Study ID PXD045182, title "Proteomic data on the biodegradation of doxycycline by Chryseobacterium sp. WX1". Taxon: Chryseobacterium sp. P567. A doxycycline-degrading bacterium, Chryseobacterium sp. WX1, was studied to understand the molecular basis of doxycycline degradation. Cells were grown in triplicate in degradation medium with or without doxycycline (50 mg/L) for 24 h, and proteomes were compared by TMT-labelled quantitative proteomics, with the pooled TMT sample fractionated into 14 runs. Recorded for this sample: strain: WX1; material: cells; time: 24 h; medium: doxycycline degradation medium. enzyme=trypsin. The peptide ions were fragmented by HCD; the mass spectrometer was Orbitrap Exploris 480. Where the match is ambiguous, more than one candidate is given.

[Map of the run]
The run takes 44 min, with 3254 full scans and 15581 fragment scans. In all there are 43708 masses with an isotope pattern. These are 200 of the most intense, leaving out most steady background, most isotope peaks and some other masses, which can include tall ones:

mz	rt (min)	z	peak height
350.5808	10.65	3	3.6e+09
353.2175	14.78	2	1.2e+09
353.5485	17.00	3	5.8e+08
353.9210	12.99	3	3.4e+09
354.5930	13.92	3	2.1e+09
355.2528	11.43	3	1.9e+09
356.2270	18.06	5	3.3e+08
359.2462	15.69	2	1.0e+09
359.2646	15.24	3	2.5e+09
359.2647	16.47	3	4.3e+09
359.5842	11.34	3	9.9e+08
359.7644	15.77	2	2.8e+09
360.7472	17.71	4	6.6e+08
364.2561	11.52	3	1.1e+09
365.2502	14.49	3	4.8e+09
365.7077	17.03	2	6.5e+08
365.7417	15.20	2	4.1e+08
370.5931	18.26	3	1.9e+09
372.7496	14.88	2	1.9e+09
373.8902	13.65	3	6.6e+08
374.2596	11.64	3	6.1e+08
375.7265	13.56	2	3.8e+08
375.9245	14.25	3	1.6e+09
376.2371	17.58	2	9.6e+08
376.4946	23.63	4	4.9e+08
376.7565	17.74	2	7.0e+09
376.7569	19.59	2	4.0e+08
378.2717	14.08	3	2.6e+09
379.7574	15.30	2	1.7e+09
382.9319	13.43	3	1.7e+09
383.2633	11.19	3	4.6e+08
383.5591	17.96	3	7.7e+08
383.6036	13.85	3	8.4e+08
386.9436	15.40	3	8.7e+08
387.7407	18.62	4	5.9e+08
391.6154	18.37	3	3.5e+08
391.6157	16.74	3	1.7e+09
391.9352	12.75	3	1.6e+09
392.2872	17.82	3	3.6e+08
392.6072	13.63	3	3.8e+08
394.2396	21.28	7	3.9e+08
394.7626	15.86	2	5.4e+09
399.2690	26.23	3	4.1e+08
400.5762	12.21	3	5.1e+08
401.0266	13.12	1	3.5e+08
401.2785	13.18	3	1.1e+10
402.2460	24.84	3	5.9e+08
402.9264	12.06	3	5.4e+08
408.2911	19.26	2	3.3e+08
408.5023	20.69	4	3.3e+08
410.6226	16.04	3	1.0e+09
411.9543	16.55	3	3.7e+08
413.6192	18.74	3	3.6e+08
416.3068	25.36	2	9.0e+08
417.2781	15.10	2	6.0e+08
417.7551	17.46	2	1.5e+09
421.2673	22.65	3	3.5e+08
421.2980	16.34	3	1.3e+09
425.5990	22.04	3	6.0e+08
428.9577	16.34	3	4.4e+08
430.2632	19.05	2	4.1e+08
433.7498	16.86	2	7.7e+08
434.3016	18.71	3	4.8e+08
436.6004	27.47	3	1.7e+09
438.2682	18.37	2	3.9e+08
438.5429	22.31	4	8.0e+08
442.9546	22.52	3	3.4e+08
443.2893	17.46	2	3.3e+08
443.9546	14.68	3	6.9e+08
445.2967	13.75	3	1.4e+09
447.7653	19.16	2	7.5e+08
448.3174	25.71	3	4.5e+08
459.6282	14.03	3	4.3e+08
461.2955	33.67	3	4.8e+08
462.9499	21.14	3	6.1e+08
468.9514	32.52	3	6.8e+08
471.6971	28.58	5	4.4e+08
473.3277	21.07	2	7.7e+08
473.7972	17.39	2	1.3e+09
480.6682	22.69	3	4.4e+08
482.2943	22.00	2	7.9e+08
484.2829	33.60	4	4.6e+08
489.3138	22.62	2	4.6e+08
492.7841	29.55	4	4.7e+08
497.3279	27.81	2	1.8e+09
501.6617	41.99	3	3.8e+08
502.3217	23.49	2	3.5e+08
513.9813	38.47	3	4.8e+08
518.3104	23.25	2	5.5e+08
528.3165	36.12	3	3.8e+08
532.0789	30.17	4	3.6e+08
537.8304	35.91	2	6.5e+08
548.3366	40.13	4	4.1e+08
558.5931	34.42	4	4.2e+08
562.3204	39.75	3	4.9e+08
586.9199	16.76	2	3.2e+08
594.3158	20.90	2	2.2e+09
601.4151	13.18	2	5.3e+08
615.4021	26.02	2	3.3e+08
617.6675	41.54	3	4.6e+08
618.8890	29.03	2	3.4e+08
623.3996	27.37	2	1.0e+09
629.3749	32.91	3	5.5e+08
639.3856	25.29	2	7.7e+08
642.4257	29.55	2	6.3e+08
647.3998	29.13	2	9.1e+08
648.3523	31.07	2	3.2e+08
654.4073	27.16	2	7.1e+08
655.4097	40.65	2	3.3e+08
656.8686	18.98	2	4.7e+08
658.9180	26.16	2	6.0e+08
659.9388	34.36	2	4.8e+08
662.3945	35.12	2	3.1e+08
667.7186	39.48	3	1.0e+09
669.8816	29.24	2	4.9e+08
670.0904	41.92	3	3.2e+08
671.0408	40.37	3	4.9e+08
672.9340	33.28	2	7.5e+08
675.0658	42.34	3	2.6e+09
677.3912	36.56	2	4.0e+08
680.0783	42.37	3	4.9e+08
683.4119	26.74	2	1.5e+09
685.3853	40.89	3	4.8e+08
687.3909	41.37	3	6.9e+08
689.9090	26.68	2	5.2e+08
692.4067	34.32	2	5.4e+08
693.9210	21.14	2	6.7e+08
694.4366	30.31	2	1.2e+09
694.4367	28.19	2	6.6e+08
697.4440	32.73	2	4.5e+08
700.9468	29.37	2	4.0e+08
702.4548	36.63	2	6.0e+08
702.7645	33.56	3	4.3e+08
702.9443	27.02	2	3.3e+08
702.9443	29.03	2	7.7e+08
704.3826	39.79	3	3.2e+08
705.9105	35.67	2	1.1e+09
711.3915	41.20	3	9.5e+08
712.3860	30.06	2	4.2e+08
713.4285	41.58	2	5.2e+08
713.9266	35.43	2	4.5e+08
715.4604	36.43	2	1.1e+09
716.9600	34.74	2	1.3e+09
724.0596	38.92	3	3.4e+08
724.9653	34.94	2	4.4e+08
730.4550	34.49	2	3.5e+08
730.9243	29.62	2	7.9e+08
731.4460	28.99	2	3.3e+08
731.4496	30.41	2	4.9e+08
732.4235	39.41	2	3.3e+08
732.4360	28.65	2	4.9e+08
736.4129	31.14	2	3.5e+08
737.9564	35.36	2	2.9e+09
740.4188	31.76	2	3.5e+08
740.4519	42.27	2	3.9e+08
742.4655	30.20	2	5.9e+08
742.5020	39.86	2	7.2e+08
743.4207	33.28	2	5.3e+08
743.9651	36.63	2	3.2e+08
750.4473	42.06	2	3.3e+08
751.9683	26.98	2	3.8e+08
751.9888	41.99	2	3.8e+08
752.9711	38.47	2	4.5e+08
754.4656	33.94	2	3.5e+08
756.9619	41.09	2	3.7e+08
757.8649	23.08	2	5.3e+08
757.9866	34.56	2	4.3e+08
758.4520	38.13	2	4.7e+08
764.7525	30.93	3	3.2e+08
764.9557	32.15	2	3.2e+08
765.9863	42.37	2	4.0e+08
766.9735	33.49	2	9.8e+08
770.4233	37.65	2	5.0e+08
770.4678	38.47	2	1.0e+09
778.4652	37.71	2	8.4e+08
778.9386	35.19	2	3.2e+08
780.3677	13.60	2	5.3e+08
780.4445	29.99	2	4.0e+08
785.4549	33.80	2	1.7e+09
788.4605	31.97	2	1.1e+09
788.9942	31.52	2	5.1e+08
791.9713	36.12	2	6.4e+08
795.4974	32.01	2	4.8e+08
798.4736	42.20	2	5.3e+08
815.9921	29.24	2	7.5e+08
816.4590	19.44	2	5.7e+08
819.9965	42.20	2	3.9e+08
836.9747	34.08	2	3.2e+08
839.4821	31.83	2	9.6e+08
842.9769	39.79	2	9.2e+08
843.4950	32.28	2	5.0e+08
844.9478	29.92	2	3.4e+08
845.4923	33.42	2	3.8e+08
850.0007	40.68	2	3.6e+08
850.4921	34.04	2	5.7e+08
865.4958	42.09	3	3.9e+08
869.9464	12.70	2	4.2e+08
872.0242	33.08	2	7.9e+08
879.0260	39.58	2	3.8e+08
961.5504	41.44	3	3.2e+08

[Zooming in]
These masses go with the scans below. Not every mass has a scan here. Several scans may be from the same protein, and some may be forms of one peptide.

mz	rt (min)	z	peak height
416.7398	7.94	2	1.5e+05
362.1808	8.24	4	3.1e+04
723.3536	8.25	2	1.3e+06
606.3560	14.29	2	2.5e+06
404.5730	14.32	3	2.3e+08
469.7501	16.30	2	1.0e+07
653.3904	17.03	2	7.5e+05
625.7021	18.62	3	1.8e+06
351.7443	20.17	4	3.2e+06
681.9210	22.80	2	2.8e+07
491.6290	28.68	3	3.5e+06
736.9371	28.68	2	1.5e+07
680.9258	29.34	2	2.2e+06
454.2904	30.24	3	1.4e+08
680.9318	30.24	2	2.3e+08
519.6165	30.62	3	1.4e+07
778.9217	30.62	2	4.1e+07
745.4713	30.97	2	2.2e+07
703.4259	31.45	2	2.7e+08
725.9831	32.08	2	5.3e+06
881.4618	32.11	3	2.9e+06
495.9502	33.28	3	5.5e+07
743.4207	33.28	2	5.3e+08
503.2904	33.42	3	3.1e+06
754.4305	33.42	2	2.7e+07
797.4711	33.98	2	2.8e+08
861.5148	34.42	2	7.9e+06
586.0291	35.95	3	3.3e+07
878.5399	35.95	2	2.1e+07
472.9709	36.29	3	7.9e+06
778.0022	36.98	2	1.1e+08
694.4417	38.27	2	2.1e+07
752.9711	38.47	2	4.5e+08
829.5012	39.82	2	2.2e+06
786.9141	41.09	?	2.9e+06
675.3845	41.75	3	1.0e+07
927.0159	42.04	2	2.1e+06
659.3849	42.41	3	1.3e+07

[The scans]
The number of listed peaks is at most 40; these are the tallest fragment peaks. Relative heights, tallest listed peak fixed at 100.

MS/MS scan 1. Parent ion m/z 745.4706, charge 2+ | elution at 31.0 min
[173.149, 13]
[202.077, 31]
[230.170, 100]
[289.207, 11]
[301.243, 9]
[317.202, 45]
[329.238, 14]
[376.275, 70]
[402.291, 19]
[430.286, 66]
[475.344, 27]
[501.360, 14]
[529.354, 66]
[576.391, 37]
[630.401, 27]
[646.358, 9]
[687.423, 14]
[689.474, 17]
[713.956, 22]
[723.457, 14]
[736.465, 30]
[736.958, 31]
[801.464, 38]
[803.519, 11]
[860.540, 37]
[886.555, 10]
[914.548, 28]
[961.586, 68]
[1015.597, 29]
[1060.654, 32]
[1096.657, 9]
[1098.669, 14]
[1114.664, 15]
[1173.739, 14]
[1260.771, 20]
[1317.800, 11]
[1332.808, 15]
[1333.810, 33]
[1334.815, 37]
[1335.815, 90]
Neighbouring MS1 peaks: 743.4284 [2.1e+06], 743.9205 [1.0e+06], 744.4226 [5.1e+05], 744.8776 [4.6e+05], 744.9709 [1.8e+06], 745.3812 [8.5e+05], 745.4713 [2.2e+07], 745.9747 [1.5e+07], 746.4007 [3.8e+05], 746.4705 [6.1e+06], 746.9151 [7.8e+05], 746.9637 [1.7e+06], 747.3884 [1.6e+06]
Candidate: (+229.16)-SLVTGNLTVK(+229.16) (confident, 99%)
What each peak is:
230.170 tag ion
289.207 a1
317.202 b1
376.275 y1
402.291 a2
430.286 b2
475.344 y2
501.360 a3
529.354 b3
576.391 y3
630.401 b4
687.423 b5
689.474 y4
736.465 prec-H2O²⁺
736.958 prec-NH3²⁺
801.464 b6
803.519 y5
860.540 y6
886.555 a7
914.548 b7
961.586 y7
1015.597 b8
1060.654 y8
1096.657 b9-H2O
1114.664 b9
1173.739 y9

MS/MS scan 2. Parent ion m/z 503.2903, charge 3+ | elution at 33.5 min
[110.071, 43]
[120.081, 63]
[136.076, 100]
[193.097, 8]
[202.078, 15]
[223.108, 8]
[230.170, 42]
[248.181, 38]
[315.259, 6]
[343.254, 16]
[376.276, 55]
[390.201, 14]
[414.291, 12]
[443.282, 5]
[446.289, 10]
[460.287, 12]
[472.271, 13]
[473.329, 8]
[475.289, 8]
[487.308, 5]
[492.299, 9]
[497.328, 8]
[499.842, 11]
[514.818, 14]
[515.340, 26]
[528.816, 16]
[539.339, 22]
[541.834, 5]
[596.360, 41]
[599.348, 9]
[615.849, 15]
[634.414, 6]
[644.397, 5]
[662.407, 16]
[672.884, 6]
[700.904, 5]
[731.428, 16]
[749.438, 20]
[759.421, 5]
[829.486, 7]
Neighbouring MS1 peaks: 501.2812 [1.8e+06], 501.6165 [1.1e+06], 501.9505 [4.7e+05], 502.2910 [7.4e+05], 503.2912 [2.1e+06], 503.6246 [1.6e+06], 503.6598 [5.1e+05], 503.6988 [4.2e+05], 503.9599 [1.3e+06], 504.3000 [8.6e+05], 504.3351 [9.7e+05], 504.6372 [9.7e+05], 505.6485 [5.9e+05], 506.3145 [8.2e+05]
Candidate: (+229.16)-LATFSYGYK(+229.16) (confident, 99%)
What each peak is:
120.081 imm(F)
136.076 imm(Y)
230.170 tag ion
315.259 a1
343.254 b1
376.276 y1
414.291 b2
497.328 b3-H2O
515.340 b3
539.339 y2
596.360 y3
634.414 a4
644.397 b4-H2O
662.407 b4
731.428 b5-H2O
749.438 b5
759.421 y4

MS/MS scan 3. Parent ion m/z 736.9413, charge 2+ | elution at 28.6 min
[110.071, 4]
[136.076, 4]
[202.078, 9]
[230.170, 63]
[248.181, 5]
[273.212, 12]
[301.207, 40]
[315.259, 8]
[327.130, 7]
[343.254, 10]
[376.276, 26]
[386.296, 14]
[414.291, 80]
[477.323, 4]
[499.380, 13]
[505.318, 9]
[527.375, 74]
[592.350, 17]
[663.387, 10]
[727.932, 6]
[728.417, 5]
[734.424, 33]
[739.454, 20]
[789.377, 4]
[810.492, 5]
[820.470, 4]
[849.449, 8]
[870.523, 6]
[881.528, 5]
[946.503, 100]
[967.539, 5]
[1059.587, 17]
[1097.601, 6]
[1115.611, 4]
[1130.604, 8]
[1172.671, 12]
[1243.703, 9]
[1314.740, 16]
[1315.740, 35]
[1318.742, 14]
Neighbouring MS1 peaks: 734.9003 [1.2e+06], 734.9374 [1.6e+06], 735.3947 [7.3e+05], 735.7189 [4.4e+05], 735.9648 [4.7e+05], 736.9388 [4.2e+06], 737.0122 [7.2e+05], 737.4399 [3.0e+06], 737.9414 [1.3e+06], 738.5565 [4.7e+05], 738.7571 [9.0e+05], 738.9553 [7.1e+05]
Candidate: (+229.16)-ALLPDAASEK(+229.16) (confident, 99%)
What each peak is:
230.170 tag ion
273.212 a1
301.207 b1
376.276 y1
386.296 a2
414.291 b2
499.380 a3
505.318 y2
527.375 b3
592.350 y3
663.387 y4
727.932 prec-H2O²⁺
734.424 y5
739.454 b5
810.492 b6
849.449 y6
881.528 b7
946.503 y7
1059.587 y8
1097.601 b9
1172.671 y9

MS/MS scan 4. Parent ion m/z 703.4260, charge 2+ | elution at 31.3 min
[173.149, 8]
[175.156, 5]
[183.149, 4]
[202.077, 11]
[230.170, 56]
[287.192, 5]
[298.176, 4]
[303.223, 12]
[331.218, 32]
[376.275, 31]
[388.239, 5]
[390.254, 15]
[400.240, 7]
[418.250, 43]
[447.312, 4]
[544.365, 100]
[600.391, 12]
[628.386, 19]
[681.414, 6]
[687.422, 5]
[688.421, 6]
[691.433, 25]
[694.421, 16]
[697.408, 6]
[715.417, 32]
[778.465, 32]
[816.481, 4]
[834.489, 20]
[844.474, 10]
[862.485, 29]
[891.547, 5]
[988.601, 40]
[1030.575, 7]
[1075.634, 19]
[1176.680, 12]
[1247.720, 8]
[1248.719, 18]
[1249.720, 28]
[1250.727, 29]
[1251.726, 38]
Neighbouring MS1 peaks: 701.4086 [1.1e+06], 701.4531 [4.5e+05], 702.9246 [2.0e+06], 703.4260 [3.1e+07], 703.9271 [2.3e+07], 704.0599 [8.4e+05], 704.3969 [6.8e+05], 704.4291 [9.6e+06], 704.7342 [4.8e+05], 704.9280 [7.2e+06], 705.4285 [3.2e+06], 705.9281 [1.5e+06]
Candidate: (+229.16)-TSPISFPAK(+229.16) (confident, 99%)
What each peak is:
230.170 tag ion
298.176 internal SPI
303.223 a1
331.218 b1
376.275 y1
390.254 a2
400.240 b2-H2O
418.250 b2
447.312 y2
544.365 y3
600.391 a4
628.386 b4
687.422 a5
691.433 y4
694.421 prec-H2O²⁺
697.408 b5-H2O
715.417 b5
778.465 y5
834.489 a6
844.474 b6-H2O
862.485 b6
891.547 y6
988.601 y7
1030.575 b8
1075.634 y8

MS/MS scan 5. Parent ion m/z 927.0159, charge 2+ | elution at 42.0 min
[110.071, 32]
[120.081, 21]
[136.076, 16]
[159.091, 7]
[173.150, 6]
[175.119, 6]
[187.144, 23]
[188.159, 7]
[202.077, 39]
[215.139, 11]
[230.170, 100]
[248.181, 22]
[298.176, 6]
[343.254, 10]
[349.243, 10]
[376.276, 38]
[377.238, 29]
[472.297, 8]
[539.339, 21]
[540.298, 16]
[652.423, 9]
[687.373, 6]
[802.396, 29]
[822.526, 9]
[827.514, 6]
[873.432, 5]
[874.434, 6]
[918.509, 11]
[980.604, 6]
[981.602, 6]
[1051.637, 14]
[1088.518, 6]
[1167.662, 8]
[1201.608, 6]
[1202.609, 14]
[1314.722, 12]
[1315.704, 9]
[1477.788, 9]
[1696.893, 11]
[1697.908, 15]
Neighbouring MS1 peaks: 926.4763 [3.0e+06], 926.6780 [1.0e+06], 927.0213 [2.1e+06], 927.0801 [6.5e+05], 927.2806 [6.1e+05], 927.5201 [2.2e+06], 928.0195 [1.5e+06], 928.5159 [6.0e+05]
Candidate: (+229.16)-FYFDAGTGLLYK(+229.16) (confident, 99%)
What each peak is:
120.081 imm(F)
136.076 imm(Y)
230.170 tag ion
349.243 a1
376.276 y1
377.238 b1
539.339 y2
540.298 b2
652.423 y3
687.373 b3
802.396 b4
822.526 y5
873.432 b5
874.434 b5 13C
918.509 prec-NH3²⁺
980.604 y7
981.602 y7 13C
1051.637 y8
1088.518 b8
1201.608 b9

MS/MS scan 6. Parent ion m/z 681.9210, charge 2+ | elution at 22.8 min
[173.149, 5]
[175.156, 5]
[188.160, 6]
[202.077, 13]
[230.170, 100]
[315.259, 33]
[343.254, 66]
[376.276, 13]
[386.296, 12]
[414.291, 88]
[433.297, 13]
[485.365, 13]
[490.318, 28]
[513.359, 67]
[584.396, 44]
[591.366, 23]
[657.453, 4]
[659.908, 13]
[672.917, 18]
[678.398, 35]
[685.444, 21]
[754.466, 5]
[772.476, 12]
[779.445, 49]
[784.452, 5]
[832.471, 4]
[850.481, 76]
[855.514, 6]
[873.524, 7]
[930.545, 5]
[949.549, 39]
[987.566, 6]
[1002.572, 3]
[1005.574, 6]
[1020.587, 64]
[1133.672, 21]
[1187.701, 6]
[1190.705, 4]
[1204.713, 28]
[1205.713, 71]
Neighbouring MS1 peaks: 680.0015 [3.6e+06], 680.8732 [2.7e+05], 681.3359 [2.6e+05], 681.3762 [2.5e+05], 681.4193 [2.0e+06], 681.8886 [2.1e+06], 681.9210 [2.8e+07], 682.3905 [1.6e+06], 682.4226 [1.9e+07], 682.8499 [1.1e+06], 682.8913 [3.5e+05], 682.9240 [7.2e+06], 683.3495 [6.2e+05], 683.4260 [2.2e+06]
Candidate: (+229.16)-LAVATSTGGK(+229.16) (confident, 99%)
What each peak is:
230.170 tag ion
315.259 a1
343.254 b1
376.276 y1
386.296 a2
414.291 b2
433.297 y2
485.365 a3
490.318 y3
513.359 b3
584.396 b4
591.366 y4
657.453 a5
672.917 prec-H2O²⁺
678.398 y5
685.444 b5
754.466 b6-H2O
772.476 b6
779.445 y6
832.471 y7-H2O
850.481 y7
855.514 b7-H2O
873.524 b7
930.545 b8
949.549 y8
987.566 b9
1002.572 y9-H2O
1020.587 y9

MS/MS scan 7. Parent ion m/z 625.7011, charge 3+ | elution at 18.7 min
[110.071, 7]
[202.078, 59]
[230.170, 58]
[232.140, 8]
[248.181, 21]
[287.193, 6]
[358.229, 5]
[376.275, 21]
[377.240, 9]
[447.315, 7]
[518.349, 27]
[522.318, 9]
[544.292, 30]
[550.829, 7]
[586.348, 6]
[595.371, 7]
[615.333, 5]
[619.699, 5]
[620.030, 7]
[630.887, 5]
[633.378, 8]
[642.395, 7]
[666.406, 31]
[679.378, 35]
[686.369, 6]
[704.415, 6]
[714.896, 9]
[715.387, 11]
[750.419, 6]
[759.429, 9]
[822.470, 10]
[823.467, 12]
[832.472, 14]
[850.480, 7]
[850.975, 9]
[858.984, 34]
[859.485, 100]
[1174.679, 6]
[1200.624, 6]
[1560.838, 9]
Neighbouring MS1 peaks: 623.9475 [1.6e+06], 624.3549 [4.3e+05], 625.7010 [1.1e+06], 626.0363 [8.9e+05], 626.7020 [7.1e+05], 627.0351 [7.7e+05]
Candidate: (+229.16)-GAADAAK(+229.16)GAADAAK(+229.16) (confident, 99%)
What each peak is:
230.170 tag ion
287.193 b1
358.229 b2
376.275 y1
447.315 y2
518.349 y3
522.318 b7²⁺
544.292 b4
550.829 b8²⁺
586.348 b9²⁺
595.371 y8²⁺
615.333 b5
619.699 prec-H2O³⁺
620.030 prec-NH3³⁺
630.887 y9²⁺
633.378 y4
666.406 y10²⁺
679.378 b11²⁺
686.369 b6
704.415 y5
714.896 b12²⁺
750.419 b13²⁺
759.429 y12²⁺
832.472 y7

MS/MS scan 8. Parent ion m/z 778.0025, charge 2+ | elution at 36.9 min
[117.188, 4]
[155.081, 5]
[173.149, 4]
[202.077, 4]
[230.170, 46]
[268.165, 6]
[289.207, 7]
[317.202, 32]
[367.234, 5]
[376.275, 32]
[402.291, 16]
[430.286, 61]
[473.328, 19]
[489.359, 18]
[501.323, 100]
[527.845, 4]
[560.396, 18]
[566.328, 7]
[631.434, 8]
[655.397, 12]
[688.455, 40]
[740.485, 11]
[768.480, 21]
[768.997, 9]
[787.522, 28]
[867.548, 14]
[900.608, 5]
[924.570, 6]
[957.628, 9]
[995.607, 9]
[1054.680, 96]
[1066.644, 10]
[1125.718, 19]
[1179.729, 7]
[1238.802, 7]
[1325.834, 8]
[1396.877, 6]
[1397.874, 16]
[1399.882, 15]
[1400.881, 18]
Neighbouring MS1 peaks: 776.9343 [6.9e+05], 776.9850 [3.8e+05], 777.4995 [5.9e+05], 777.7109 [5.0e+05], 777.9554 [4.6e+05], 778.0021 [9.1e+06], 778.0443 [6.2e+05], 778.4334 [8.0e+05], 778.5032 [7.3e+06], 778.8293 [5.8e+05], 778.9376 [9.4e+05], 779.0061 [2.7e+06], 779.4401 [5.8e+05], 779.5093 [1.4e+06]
Candidate: (+229.16)-SLAPGIVGAALK(+229.16) (confident, 99%)
What each peak is:
155.081 internal PG
230.170 tag ion
268.165 internal PGI
289.207 a1
317.202 b1
367.234 internal PGIV
376.275 y1
402.291 a2
430.286 b2
473.328 a3
489.359 y2
501.323 b3
527.845 y9²⁺
560.396 y3
631.434 y4
655.397 b5
688.455 y5
740.485 a6
768.480 b6
768.997 prec-H2O²⁺
787.522 y6
867.548 b7
900.608 y7
924.570 b8
957.628 y8
995.607 b9
1054.680 y9
1066.644 b10
1125.718 y10
1179.729 b11
1238.802 y11

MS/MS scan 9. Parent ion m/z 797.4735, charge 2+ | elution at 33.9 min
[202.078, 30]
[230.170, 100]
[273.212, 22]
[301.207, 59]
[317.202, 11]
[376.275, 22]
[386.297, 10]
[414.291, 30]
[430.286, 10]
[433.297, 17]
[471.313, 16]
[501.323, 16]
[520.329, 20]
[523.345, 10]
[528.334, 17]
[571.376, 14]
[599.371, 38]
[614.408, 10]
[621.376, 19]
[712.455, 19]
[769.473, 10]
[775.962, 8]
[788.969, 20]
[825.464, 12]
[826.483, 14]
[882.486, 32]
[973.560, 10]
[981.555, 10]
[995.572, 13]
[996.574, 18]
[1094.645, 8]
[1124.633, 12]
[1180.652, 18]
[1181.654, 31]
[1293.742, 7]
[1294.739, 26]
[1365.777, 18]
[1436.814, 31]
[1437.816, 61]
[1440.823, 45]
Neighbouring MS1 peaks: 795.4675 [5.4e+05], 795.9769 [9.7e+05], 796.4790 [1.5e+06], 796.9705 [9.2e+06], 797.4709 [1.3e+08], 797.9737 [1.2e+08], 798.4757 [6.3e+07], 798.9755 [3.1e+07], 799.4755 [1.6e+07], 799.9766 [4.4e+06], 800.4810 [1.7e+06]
Candidate: (+229.16)-ALGGALGGFTSGK(+229.16) (confident, 99%)
What each peak is:
230.170 tag ion
273.212 a1
301.207 b1
376.275 y1
386.297 a2
414.291 b2
433.297 y2
471.313 b3
520.329 y3
528.334 b4
571.376 a5
599.371 b5
621.376 y4
712.455 b6
769.473 b7
825.464 y6
882.486 y7
973.560 b9
995.572 y8
1180.652 y11
1293.742 y12

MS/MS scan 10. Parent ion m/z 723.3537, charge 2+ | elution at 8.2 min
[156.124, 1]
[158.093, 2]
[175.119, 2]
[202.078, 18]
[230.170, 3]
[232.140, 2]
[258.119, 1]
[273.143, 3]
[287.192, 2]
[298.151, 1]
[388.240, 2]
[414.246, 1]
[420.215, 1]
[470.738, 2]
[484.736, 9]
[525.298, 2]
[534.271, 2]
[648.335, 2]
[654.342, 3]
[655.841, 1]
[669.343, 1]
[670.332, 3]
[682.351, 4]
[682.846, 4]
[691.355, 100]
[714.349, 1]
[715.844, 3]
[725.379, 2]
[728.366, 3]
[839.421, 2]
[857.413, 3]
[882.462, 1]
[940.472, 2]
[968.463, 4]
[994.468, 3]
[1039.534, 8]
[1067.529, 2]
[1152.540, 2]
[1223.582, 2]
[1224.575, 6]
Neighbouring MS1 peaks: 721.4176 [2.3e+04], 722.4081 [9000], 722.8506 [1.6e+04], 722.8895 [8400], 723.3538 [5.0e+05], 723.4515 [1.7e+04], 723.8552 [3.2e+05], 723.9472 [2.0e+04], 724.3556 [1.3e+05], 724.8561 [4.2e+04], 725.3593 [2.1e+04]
Candidate: (+229.16)-GTHEANEVM(+15.99)GR (confident, 99%)
What each peak is:
158.093 y1-NH3
175.119 y1
230.170 tag ion
232.140 y2
287.192 b1
388.240 b2
414.246 y4-CH4SO
420.215 b6²⁺
484.736 b7²⁺
525.298 b3
534.271 b8²⁺
654.342 b4
691.355 prec-CH4SO²⁺
714.349 prec-H2O²⁺
725.379 b5
728.366 y7-CH4SO
839.421 b6
857.413 y8-CH4SO
940.472 a7
968.463 b7
994.468 y9-CH4SO
1039.534 a8
1067.529 b8

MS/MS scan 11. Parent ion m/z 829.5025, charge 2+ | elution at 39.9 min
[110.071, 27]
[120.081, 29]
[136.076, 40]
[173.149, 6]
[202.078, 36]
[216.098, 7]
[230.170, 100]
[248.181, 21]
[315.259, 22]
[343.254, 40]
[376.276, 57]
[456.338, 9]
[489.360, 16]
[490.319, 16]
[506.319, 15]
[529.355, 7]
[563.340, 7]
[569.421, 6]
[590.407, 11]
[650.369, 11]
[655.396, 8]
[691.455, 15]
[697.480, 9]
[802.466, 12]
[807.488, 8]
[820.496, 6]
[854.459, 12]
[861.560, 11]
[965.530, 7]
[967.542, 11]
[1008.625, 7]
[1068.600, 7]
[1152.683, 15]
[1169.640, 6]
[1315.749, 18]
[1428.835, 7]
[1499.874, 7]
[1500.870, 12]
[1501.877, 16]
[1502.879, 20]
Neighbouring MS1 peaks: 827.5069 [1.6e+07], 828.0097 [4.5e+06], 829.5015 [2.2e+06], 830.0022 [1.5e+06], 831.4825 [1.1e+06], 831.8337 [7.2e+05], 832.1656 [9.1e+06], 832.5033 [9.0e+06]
Candidate: (+229.16)-LYGSFGLTTLK(+229.16) (confident, 99%)
What each peak is:
120.081 imm(F)
136.076 imm(Y)
230.170 tag ion
315.259 a1
343.254 b1
376.276 y1
489.360 y2
506.319 b2
563.340 b3
590.407 y3
650.369 b4
691.455 y4
820.496 prec-H2O²⁺
854.459 b6
861.560 y6
967.542 b7
1008.625 y7
1068.600 b8
1152.683 y9
1169.640 b9
1315.749 y10

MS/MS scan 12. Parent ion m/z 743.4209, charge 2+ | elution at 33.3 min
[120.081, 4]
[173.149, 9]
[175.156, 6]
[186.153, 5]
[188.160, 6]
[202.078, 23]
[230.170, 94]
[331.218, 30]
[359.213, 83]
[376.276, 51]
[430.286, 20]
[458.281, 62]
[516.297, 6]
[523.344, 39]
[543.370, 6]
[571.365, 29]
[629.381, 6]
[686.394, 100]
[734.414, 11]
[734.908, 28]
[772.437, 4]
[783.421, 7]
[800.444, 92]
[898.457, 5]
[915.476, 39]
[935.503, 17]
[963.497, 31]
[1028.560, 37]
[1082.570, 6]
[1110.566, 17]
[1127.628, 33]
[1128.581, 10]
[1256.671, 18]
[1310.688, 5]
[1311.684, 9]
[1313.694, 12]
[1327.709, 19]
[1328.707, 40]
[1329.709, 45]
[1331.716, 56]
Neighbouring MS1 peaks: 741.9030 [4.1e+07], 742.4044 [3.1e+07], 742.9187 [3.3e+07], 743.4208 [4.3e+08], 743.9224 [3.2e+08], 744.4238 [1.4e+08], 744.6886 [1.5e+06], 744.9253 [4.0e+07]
Candidate: (+229.16)-Q(+0.98)VIDNYFK(+229.16) (confident, 99%)
What each peak is:
120.081 imm(F)
230.170 tag ion
331.218 a1
359.213 b1
376.276 y1
430.286 a2
458.281 b2
523.344 y2
543.370 a3
571.365 b3
686.394 b4
734.414 prec-H2O²⁺
734.908 prec-NH3²⁺
898.457 y5-NH3
915.476 y5
935.503 a6
963.497 b6
1028.560 y6
1082.570 a7
1110.566 b7
1127.628 y7

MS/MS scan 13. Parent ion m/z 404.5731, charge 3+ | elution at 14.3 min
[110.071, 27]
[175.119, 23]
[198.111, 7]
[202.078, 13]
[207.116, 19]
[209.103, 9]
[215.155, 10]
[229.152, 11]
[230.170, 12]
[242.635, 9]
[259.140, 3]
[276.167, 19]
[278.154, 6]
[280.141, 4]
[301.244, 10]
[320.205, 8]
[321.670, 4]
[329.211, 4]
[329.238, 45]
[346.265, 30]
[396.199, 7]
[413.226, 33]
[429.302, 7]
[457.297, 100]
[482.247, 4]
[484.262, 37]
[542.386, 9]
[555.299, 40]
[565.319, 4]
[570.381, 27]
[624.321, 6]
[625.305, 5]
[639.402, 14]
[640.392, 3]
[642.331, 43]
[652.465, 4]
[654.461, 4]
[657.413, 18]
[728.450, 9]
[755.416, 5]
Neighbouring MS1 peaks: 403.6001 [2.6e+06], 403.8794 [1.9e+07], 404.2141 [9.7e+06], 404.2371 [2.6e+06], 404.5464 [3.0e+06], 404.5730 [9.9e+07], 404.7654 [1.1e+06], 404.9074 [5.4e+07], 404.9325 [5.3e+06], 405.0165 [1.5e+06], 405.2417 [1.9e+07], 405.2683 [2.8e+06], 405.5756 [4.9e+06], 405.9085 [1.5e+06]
Candidate: (+229.16)-VQLSAAHTR (confident, 99%)
What each peak is:
110.071 imm(H)
175.119 y1
198.111 y3-H2O²⁺
207.116 y3²⁺
209.103 internal AH
230.170 tag ion
242.635 y4²⁺
259.140 y2-NH3
276.167 y2
278.154 y5²⁺
280.141 internal AAH
301.244 a1
321.670 y6²⁺
329.238 b1
396.199 y3-NH3
413.226 y3
429.302 a2
457.297 b2
484.262 y4
542.386 a3
555.299 y5
570.381 b3
624.321 y6-H2O
625.305 y6-NH3
639.402 b4-H2O
640.392 b4-NH3
642.331 y6
657.413 b4
728.450 b5
755.416 y7

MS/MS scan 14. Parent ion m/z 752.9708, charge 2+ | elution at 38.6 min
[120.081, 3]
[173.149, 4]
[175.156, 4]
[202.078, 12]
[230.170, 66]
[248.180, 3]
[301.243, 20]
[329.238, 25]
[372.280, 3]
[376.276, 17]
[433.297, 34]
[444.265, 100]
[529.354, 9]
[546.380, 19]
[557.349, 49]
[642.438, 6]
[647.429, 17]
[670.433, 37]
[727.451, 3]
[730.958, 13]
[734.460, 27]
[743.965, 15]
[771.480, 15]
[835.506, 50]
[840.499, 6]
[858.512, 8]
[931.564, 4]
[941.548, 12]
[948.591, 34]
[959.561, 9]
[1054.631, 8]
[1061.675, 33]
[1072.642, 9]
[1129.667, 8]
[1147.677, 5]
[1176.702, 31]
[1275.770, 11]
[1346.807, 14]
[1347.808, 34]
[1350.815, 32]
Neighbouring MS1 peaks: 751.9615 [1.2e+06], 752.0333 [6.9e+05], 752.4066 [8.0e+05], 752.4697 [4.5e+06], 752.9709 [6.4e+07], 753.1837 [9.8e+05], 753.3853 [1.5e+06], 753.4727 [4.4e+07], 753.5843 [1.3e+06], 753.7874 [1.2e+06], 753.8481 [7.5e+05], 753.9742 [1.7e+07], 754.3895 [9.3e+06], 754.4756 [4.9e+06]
Candidate: (+229.16)-VDIITSTLGK(+229.16) (confident, 99%)
What each peak is:
230.170 tag ion
301.243 a1
329.238 b1
376.276 y1
433.297 y2
444.265 b2
529.354 a3
546.380 y3
557.349 b3
642.438 a4
647.429 y4
670.433 b4
734.460 y5
743.965 prec-H2O²⁺
771.480 b5
835.506 y6
840.499 b6-H2O
858.512 b6
931.564 y7-NH3
941.548 b7-H2O
948.591 y7
959.561 b7
1054.631 b8-H2O
1061.675 y8
1072.642 b8
1129.667 b9
1176.702 y9

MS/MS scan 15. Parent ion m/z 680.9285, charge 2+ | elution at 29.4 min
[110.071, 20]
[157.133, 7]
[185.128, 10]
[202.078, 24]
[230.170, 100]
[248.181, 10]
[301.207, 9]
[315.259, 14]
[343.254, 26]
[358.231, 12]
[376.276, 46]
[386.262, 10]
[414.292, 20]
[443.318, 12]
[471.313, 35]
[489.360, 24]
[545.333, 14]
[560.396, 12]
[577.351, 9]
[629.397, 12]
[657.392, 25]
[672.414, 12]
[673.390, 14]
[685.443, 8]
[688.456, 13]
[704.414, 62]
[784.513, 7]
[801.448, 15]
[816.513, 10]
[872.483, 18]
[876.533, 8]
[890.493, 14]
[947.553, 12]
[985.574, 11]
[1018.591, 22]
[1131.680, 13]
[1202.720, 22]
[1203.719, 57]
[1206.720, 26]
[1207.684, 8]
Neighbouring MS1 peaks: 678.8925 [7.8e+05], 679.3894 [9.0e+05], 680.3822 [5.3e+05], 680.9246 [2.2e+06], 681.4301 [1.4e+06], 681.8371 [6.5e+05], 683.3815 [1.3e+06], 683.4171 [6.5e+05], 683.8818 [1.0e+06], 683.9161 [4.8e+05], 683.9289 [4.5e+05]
Candidate: (+229.16)-GVVSLVSNK(+229.16) (likely, 80%) or (+229.16)-LTVEEALK(+229.16) (unlikely, 10%)
What each peak is (best match):
230.170 tag ion
376.276 y1
386.262 b2
577.351 y3
672.414 prec-NH3²⁺
685.443 b5
784.513 b6
876.533 y6

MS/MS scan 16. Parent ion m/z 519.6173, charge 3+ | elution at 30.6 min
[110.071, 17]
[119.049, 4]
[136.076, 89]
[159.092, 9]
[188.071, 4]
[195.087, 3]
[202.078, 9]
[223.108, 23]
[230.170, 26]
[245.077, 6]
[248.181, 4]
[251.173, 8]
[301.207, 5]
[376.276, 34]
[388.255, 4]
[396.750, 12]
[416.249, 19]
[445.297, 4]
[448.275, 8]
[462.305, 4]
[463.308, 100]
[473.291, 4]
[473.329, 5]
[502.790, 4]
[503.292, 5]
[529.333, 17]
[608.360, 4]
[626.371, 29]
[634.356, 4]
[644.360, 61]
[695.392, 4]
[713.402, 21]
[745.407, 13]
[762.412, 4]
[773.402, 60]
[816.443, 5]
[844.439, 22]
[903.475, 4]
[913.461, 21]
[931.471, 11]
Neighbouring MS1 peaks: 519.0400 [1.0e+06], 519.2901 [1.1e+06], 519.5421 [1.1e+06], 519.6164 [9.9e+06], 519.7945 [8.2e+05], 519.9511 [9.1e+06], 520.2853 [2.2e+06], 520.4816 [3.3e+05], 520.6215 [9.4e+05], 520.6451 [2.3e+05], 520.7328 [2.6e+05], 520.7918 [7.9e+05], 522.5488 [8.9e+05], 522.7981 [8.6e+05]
Candidate: (+229.16)-WIDEASYSK(+229.16) (confident, 99%)
What each peak is:
136.076 imm(Y)
159.092 imm(W)
230.170 tag ion
245.077 internal DE
376.276 y1
388.255 a1
416.249 b1
445.297 y2-H2O
463.308 y2
529.333 b2
608.360 y3-H2O
626.371 y3
644.360 b3
695.392 y4-H2O
713.402 y4
745.407 a4
773.402 b4
816.443 a5
844.439 b5
903.475 a6
913.461 b6-H2O
931.471 b6

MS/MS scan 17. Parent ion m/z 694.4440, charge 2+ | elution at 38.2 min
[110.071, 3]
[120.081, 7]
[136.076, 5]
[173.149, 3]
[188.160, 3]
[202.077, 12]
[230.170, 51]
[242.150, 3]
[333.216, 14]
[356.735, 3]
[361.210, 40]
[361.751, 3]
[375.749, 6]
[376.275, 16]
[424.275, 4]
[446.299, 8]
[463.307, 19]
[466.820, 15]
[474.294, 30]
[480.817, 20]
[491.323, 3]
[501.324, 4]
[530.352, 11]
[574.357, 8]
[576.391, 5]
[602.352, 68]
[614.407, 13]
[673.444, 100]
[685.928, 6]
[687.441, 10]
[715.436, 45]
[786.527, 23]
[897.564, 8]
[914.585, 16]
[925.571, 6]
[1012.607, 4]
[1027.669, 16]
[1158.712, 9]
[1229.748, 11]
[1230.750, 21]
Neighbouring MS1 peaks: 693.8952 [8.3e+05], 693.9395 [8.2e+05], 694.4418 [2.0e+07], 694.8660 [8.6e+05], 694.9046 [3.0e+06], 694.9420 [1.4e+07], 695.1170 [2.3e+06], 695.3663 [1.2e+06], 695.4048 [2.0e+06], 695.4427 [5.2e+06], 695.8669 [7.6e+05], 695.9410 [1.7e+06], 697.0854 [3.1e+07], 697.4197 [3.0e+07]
Candidate: (+229.16)-MIQLPLSK(+229.16) (probable, 85%) or (+229.16)-MIQLPISK(+229.16) (unlikely, 15%)
What each peak is (best match):
230.170 tag ion
242.150 internal IQ
333.216 a1
361.210 b1
376.275 y1
446.299 a2
463.307 y2
474.294 b2
574.357 a3
576.391 y3
602.352 b3
673.444 y4
685.928 prec-NH3²⁺
687.441 a4
715.436 b4
786.527 y5
897.564 y6-NH3
914.585 y6
925.571 b6
1012.607 b7
1027.669 y7

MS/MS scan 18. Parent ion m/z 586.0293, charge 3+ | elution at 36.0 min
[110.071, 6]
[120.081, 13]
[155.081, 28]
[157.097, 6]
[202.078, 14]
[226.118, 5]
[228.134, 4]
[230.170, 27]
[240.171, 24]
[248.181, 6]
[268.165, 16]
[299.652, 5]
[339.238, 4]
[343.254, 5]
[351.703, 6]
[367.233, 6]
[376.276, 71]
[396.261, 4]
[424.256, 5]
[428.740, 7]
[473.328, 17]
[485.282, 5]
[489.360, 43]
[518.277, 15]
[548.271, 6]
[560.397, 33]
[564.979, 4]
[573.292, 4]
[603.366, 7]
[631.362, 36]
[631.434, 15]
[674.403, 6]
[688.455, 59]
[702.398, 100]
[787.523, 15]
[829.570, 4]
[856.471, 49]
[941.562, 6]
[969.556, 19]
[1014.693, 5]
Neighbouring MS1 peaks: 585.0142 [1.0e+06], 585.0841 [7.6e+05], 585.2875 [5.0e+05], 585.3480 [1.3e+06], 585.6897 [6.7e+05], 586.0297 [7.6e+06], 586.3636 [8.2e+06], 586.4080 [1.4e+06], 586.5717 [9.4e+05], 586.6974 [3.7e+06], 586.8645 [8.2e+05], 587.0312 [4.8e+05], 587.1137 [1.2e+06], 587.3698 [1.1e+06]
Against scan 8, this peptide measures about 201.08 Da heavier. Recurring here: that scan's y1, y2, y3, y4, y5 and y6. Moved by the same mass: scan 8's b1 to 518.277 (b3 here), b2 to 631.362 (b4 here), b3 to 702.398 (b5 here), b5 to 856.471 (b7 here), b6 to 969.556 (b8 here).
Candidate: (+229.16)-SNSLAPGIVGAALK(+229.16) (confident, 99%)
What each peak is:
155.081 internal PG
157.097 internal VG
226.118 internal APG
228.134 internal VGA
230.170 tag ion
268.165 internal PGI
367.233 internal PGIV
376.276 y1
424.256 internal PGIVG
489.360 y2
518.277 b3
560.397 y3
603.366 a4
631.362 b4
631.434 y4
674.403 a5
688.455 y5
702.398 b5
787.523 y6
856.471 b7
941.562 a8
969.556 b8

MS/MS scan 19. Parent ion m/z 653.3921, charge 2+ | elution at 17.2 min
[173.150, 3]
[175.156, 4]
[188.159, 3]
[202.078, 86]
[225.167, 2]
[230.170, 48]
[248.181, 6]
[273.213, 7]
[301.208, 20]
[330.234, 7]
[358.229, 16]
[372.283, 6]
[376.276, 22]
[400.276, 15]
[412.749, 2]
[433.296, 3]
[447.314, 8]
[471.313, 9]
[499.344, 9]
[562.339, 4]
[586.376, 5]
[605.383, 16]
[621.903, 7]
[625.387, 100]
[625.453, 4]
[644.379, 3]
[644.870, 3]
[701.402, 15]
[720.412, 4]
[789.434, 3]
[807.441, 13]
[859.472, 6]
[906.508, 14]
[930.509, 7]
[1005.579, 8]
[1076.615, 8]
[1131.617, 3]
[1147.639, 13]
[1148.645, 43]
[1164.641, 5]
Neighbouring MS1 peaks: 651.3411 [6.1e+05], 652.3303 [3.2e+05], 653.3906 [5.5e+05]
Candidate: (+229.16)-AVVSDSAAK(+229.16) (confident, 99%)
What each peak is:
230.170 tag ion
273.213 a1
301.208 b1
372.283 a2
376.276 y1
400.276 b2
447.314 y2
499.344 b3
586.376 b4
605.383 y4
701.402 b5
720.412 y5
789.434 y6-H2O
807.441 y6
859.472 b7
906.508 y7
930.509 b8
1005.579 y8

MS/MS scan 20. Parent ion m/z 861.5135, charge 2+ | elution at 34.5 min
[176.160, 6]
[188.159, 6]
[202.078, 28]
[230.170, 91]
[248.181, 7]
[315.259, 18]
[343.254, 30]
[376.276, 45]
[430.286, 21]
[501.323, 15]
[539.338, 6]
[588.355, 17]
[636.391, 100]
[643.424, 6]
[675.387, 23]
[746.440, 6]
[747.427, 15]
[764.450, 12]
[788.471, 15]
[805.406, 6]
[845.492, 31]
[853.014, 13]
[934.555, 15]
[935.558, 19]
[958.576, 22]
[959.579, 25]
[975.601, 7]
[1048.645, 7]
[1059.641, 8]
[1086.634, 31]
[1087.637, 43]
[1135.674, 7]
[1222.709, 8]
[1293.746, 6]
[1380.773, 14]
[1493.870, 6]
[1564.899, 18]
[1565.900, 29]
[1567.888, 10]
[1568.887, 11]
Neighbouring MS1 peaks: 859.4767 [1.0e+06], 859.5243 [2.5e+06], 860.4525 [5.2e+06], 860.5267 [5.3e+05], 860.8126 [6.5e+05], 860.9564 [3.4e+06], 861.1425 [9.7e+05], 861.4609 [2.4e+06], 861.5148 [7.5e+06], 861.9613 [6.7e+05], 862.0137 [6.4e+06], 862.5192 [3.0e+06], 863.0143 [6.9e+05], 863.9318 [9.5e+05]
Candidate: (+229.16)-LSASSLGLQPYK(+229.16) (confident, 99%)
What each peak is:
230.170 tag ion
315.259 a1
343.254 b1
376.276 y1
430.286 b2
501.323 b3
539.338 y2
588.355 b4
636.391 y3
675.387 b5
746.440 y4-H2O
747.427 y4-NH3
764.450 y4
788.471 b6
845.492 b7
934.555 y6
958.576 b8
959.579 b8 13C
1086.634 b9

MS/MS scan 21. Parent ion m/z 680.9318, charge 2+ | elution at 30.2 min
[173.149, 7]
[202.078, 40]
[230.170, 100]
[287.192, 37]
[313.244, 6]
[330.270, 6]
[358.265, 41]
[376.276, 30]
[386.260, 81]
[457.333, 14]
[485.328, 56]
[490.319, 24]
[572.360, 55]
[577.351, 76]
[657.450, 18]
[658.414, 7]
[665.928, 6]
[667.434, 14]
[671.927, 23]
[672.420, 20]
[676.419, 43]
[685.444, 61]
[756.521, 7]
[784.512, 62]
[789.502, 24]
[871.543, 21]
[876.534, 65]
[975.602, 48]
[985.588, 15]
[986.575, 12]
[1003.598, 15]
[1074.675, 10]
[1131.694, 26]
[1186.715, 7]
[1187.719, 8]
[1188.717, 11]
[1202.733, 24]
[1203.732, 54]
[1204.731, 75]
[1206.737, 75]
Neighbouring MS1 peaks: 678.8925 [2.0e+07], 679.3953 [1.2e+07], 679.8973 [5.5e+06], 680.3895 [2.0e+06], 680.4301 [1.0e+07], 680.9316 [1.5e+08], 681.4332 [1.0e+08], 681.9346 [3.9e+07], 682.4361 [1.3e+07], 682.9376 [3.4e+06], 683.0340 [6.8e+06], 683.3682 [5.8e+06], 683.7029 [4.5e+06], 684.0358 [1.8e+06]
Candidate: (+229.16)-GVVSLVSNK(+229.16) (confident, 99%)
What each peak is:
230.170 tag ion
287.192 b1
358.265 a2
376.276 y1
386.260 b2
457.333 a3
485.328 b3
490.319 y2
572.360 b4
577.351 y3
657.450 a5
658.414 y4-H2O
667.434 b5-H2O
671.927 prec-H2O²⁺
672.420 prec-NH3²⁺
676.419 y4
685.444 b5
756.521 a6
784.512 b6
789.502 y5
871.543 b7
876.534 y6
975.602 y7
985.588 b8
1074.675 y8

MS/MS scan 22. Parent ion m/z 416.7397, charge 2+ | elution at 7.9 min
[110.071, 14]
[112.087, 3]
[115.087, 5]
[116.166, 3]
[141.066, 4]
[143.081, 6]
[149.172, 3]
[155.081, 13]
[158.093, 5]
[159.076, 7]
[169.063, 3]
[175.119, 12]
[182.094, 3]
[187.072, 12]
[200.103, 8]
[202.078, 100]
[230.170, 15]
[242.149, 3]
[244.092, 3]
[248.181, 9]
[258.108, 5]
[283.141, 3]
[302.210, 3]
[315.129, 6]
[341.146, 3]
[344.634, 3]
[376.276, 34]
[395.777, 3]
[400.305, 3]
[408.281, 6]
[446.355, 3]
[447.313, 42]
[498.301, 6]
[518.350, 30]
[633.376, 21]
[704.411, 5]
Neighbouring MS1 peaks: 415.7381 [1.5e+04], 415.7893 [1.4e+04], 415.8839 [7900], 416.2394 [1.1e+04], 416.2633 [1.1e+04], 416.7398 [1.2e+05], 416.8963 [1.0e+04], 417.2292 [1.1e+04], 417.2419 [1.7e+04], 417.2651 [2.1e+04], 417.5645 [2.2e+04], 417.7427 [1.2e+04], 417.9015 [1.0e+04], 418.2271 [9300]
Against scan 7, the neutral mass is about 1042.62 Da lighter. Recurring here: that scan's y1, y2, y3, y4 and y5.
Candidate: GAADAAK(+229.16) (confident, 99%)
What each peak is:
182.094 b3-H2O
200.103 b3
230.170 tag ion
258.108 internal AAD
315.129 b4
376.276 y1
447.313 y2
518.350 y3
633.376 y4
704.411 y5

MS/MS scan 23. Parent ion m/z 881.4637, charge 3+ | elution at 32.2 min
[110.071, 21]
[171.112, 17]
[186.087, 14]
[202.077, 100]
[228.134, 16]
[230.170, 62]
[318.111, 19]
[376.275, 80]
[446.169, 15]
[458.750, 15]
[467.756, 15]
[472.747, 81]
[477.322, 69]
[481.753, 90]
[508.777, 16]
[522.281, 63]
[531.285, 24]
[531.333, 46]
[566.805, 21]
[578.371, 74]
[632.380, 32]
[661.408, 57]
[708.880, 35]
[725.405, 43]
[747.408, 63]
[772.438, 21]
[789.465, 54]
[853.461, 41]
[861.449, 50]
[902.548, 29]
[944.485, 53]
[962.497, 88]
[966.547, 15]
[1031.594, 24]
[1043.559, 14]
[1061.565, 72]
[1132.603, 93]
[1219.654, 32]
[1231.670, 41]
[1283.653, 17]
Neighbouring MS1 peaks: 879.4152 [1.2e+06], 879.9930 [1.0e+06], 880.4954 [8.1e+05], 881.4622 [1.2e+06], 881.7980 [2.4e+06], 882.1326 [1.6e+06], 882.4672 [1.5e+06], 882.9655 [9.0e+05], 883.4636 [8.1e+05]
Candidate: (+229.16)-STITDNTVAVQGMEIQM(+15.99)TTK(+229.16) (confident, 99%)
What each peak is:
171.112 internal VA
186.087 internal QG
228.134 internal VQ
230.170 tag ion
318.111 internal GME
376.275 y1
446.169 internal QGME
477.322 y2
531.333 b3
578.371 y3
632.380 b4
661.408 y4-CH4SO
725.405 y4
747.408 b5
789.465 y5-CH4SO
853.461 y5
861.449 b6
902.548 y6-CH4SO
944.485 b7-H2O
962.497 b7
966.547 y6
1031.594 y7-CH4SO
1043.559 b8-H2O
1061.565 b8
1132.603 b9
1219.654 y9-CH4SO
1231.670 b10
1283.653 y9

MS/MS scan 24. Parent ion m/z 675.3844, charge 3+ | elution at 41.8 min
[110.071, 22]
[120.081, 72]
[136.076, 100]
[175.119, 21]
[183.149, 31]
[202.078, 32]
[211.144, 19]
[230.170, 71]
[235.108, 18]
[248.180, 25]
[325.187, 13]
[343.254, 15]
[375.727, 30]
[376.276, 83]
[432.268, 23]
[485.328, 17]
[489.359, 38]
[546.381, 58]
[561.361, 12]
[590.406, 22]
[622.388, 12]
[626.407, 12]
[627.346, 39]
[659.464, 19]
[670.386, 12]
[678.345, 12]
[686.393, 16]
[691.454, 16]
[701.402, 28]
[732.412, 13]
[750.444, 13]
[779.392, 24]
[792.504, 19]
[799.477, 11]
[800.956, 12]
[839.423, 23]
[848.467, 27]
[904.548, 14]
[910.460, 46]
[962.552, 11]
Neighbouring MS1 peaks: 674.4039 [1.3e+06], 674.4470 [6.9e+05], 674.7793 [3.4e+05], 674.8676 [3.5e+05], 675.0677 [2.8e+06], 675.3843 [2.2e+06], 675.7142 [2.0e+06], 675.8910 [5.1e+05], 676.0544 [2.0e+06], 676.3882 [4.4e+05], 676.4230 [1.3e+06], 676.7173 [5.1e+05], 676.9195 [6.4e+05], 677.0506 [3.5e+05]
Candidate: (+229.16)-GFNQYAPLGGMIGLK(+229.16) (confident, 99%)
What each peak is:
120.081 imm(F)
136.076 imm(Y)
183.149 internal PL-CO
211.144 internal PL
230.170 tag ion
235.108 internal YA
325.187 internal PLGG
376.276 y1
489.359 y2
546.381 y3
659.464 y4
839.423 b5
904.548 y7
910.460 b6

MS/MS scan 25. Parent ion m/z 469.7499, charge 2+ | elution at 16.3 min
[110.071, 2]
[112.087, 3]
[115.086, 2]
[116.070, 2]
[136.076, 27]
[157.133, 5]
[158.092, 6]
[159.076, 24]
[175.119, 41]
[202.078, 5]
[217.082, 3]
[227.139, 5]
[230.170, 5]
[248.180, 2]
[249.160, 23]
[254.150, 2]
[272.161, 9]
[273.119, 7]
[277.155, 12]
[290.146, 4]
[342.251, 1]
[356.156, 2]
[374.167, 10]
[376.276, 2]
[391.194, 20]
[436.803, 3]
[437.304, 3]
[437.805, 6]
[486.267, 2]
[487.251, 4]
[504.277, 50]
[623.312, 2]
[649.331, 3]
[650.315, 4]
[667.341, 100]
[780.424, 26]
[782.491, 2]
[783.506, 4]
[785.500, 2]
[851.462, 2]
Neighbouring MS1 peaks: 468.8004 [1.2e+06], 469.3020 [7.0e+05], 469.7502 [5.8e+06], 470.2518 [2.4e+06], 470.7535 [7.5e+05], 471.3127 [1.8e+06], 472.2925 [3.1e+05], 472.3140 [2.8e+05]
Candidate: SAIYLTDR (confident, 99%)
What each peak is:
112.087 imm(R-NH3)
136.076 imm(Y)
158.092 y1-NH3
159.076 b2
175.119 y1
217.082 internal TD
249.160 internal IY-CO
254.150 b3-H2O
272.161 b3
273.119 y2-NH3
277.155 internal IY
290.146 y2
374.167 y3-NH3
391.194 y3
486.267 y4-H2O
487.251 y4-NH3
504.277 y4
649.331 y5-H2O
650.315 y5-NH3
667.341 y5
780.424 y6
851.462 y7

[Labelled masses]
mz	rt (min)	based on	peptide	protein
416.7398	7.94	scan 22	GAADAAK(+229.16)	Uncharacterized protein (A0A411DNT3)
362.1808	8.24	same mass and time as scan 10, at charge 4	(+229.16)-GTHEANEVM(+15.99)GR	kbl
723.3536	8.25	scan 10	(+229.16)-GTHEANEVM(+15.99)GR	kbl
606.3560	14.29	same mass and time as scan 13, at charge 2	(+229.16)-VQLSAAHTR	a variant or close relative of kbl
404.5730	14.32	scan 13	(+229.16)-VQLSAAHTR	a variant or close relative of kbl
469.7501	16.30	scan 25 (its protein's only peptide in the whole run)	SAIYLTDR	nuoI (rests on one peptide)
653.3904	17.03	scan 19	(+229.16)-AVVSDSAAK(+229.16)	Uncharacterized protein (A0A411DNT3)
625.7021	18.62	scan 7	(+229.16)-GAADAAK(+229.16)GAADAAK(+229.16)	Uncharacterized protein (A0A411DNT3)
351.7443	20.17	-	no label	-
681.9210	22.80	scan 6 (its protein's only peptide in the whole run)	(+229.16)-LAVATSTGGK(+229.16)	Isoaspartyl peptidase (A0AAD0Z0D4) (rests on one peptide)
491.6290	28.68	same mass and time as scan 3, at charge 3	(+229.16)-ALLPDAASEK(+229.16)	Uncharacterized protein (A0A411DTM3)
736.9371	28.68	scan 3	(+229.16)-ALLPDAASEK(+229.16)	Uncharacterized protein (A0A411DTM3)
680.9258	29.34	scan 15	(+229.16)-GVVSLVSNK(+229.16) (uncertain)	YceI family protein (A0A411DQK2), if the peptide is right
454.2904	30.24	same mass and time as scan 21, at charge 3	(+229.16)-GVVSLVSNK(+229.16)	YceI family protein (A0A411DQK2)
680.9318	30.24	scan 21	(+229.16)-GVVSLVSNK(+229.16)	YceI family protein (A0A411DQK2)
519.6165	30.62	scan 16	(+229.16)-WIDEASYSK(+229.16)	Uncharacterized protein (A0A411DQB8)
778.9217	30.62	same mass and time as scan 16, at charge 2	(+229.16)-WIDEASYSK(+229.16)	Uncharacterized protein (A0A411DQB8)
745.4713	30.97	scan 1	(+229.16)-SLVTGNLTVK(+229.16)	YceI family protein (A0A411DQK2)
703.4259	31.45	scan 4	(+229.16)-TSPISFPAK(+229.16)	YceI family protein (A0A411DQK2)
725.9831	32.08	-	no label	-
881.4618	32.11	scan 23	(+229.16)-STITDNTVAVQGMEIQM(+15.99)TTK(+229.16)	DUF4292 domain-containing protein (A0A411DJZ7)
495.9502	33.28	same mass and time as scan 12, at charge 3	(+229.16)-Q(+0.98)VIDNYFK(+229.16)	a variant or close relative of DUF4292 domain-containing protein (A0A411DJZ7)
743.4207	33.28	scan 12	(+229.16)-Q(+0.98)VIDNYFK(+229.16)	a variant or close relative of DUF4292 domain-containing protein (A0A411DJZ7)
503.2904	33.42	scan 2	(+229.16)-LATFSYGYK(+229.16)	Uncharacterized protein (A0A411DTM3)
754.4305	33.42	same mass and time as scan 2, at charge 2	(+229.16)-LATFSYGYK(+229.16)	Uncharacterized protein (A0A411DTM3)
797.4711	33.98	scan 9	(+229.16)-ALGGALGGFTSGK(+229.16)	kbl
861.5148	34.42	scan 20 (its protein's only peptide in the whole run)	(+229.16)-LSASSLGLQPYK(+229.16)	NAD(P)H-dependent oxidoreductase (A0A411DRC6) (rests on one peptide)
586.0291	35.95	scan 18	(+229.16)-SNSLAPGIVGAALK(+229.16)	kbl
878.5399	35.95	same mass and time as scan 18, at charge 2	(+229.16)-SNSLAPGIVGAALK(+229.16)	kbl
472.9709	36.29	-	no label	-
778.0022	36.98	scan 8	(+229.16)-SLAPGIVGAALK(+229.16)	kbl
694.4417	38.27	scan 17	(+229.16)-MIQLPLSK(+229.16)	Aminotransferase class I/II-fold pyridoxal phosphate-dependent enzyme (A0AAD0YU44)
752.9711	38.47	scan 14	(+229.16)-VDIITSTLGK(+229.16)	kbl
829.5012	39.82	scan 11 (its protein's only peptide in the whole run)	(+229.16)-LYGSFGLTTLK(+229.16)	DNA topoisomerase (A0A1Z3W371) (rests on one peptide)
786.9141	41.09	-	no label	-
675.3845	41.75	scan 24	(+229.16)-GFNQYAPLGGMIGLK(+229.16)	Aminotransferase class I/II-fold pyridoxal phosphate-dependent enzyme (A0AAD0YU44)
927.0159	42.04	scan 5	(+229.16)-FYFDAGTGLLYK(+229.16)	DUF4292 domain-containing protein (A0A411DJZ7)
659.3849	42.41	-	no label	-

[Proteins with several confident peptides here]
- Scans 1, 4 and 21: 3 peptides of YceI family protein (EU348_16200, A0A411DQK2, Chryseobacterium indologenes). These scans cover residues 120-129, 132-140 and 146-154 of its 188 residues. Scan 15 may belong here too.
- Scans 2 and 3: 2 peptides of Uncharacterized protein (EU348_21765, A0A411DTM3, Chryseobacterium indologenes). These scans cover residues 21-29 and 51-60 of its 80 residues.
- Scans 5, 12 and 23: 3 peptides of DUF4292 domain-containing protein (EU348_05575, A0A411DJZ7, Chryseobacterium indologenes) or of its close relatives.
- Scans 7, 19 and 22: 3 peptides of Uncharacterized protein (EU348_12455, A0A411DNT3, Chryseobacterium indologenes). These scans cover residues 42-50 and 84-97 of its 109 residues.
- Scans 8, 9, 10, 13, 14 and 18: 6 peptides of 2-amino-3-ketobutyrate coenzyme A ligase (kbl, A0A0N1KTB3, Chryseobacterium indologenes) or of its close relatives.
- Scans 17 and 24: 2 peptides of Aminotransferase class I/II-fold pyridoxal phosphate-dependent enzyme (EG352_04965, A0AAD0YU44, Chryseobacterium indologenes). These scans cover residues 1-8 and 56-70 of its 382 residues.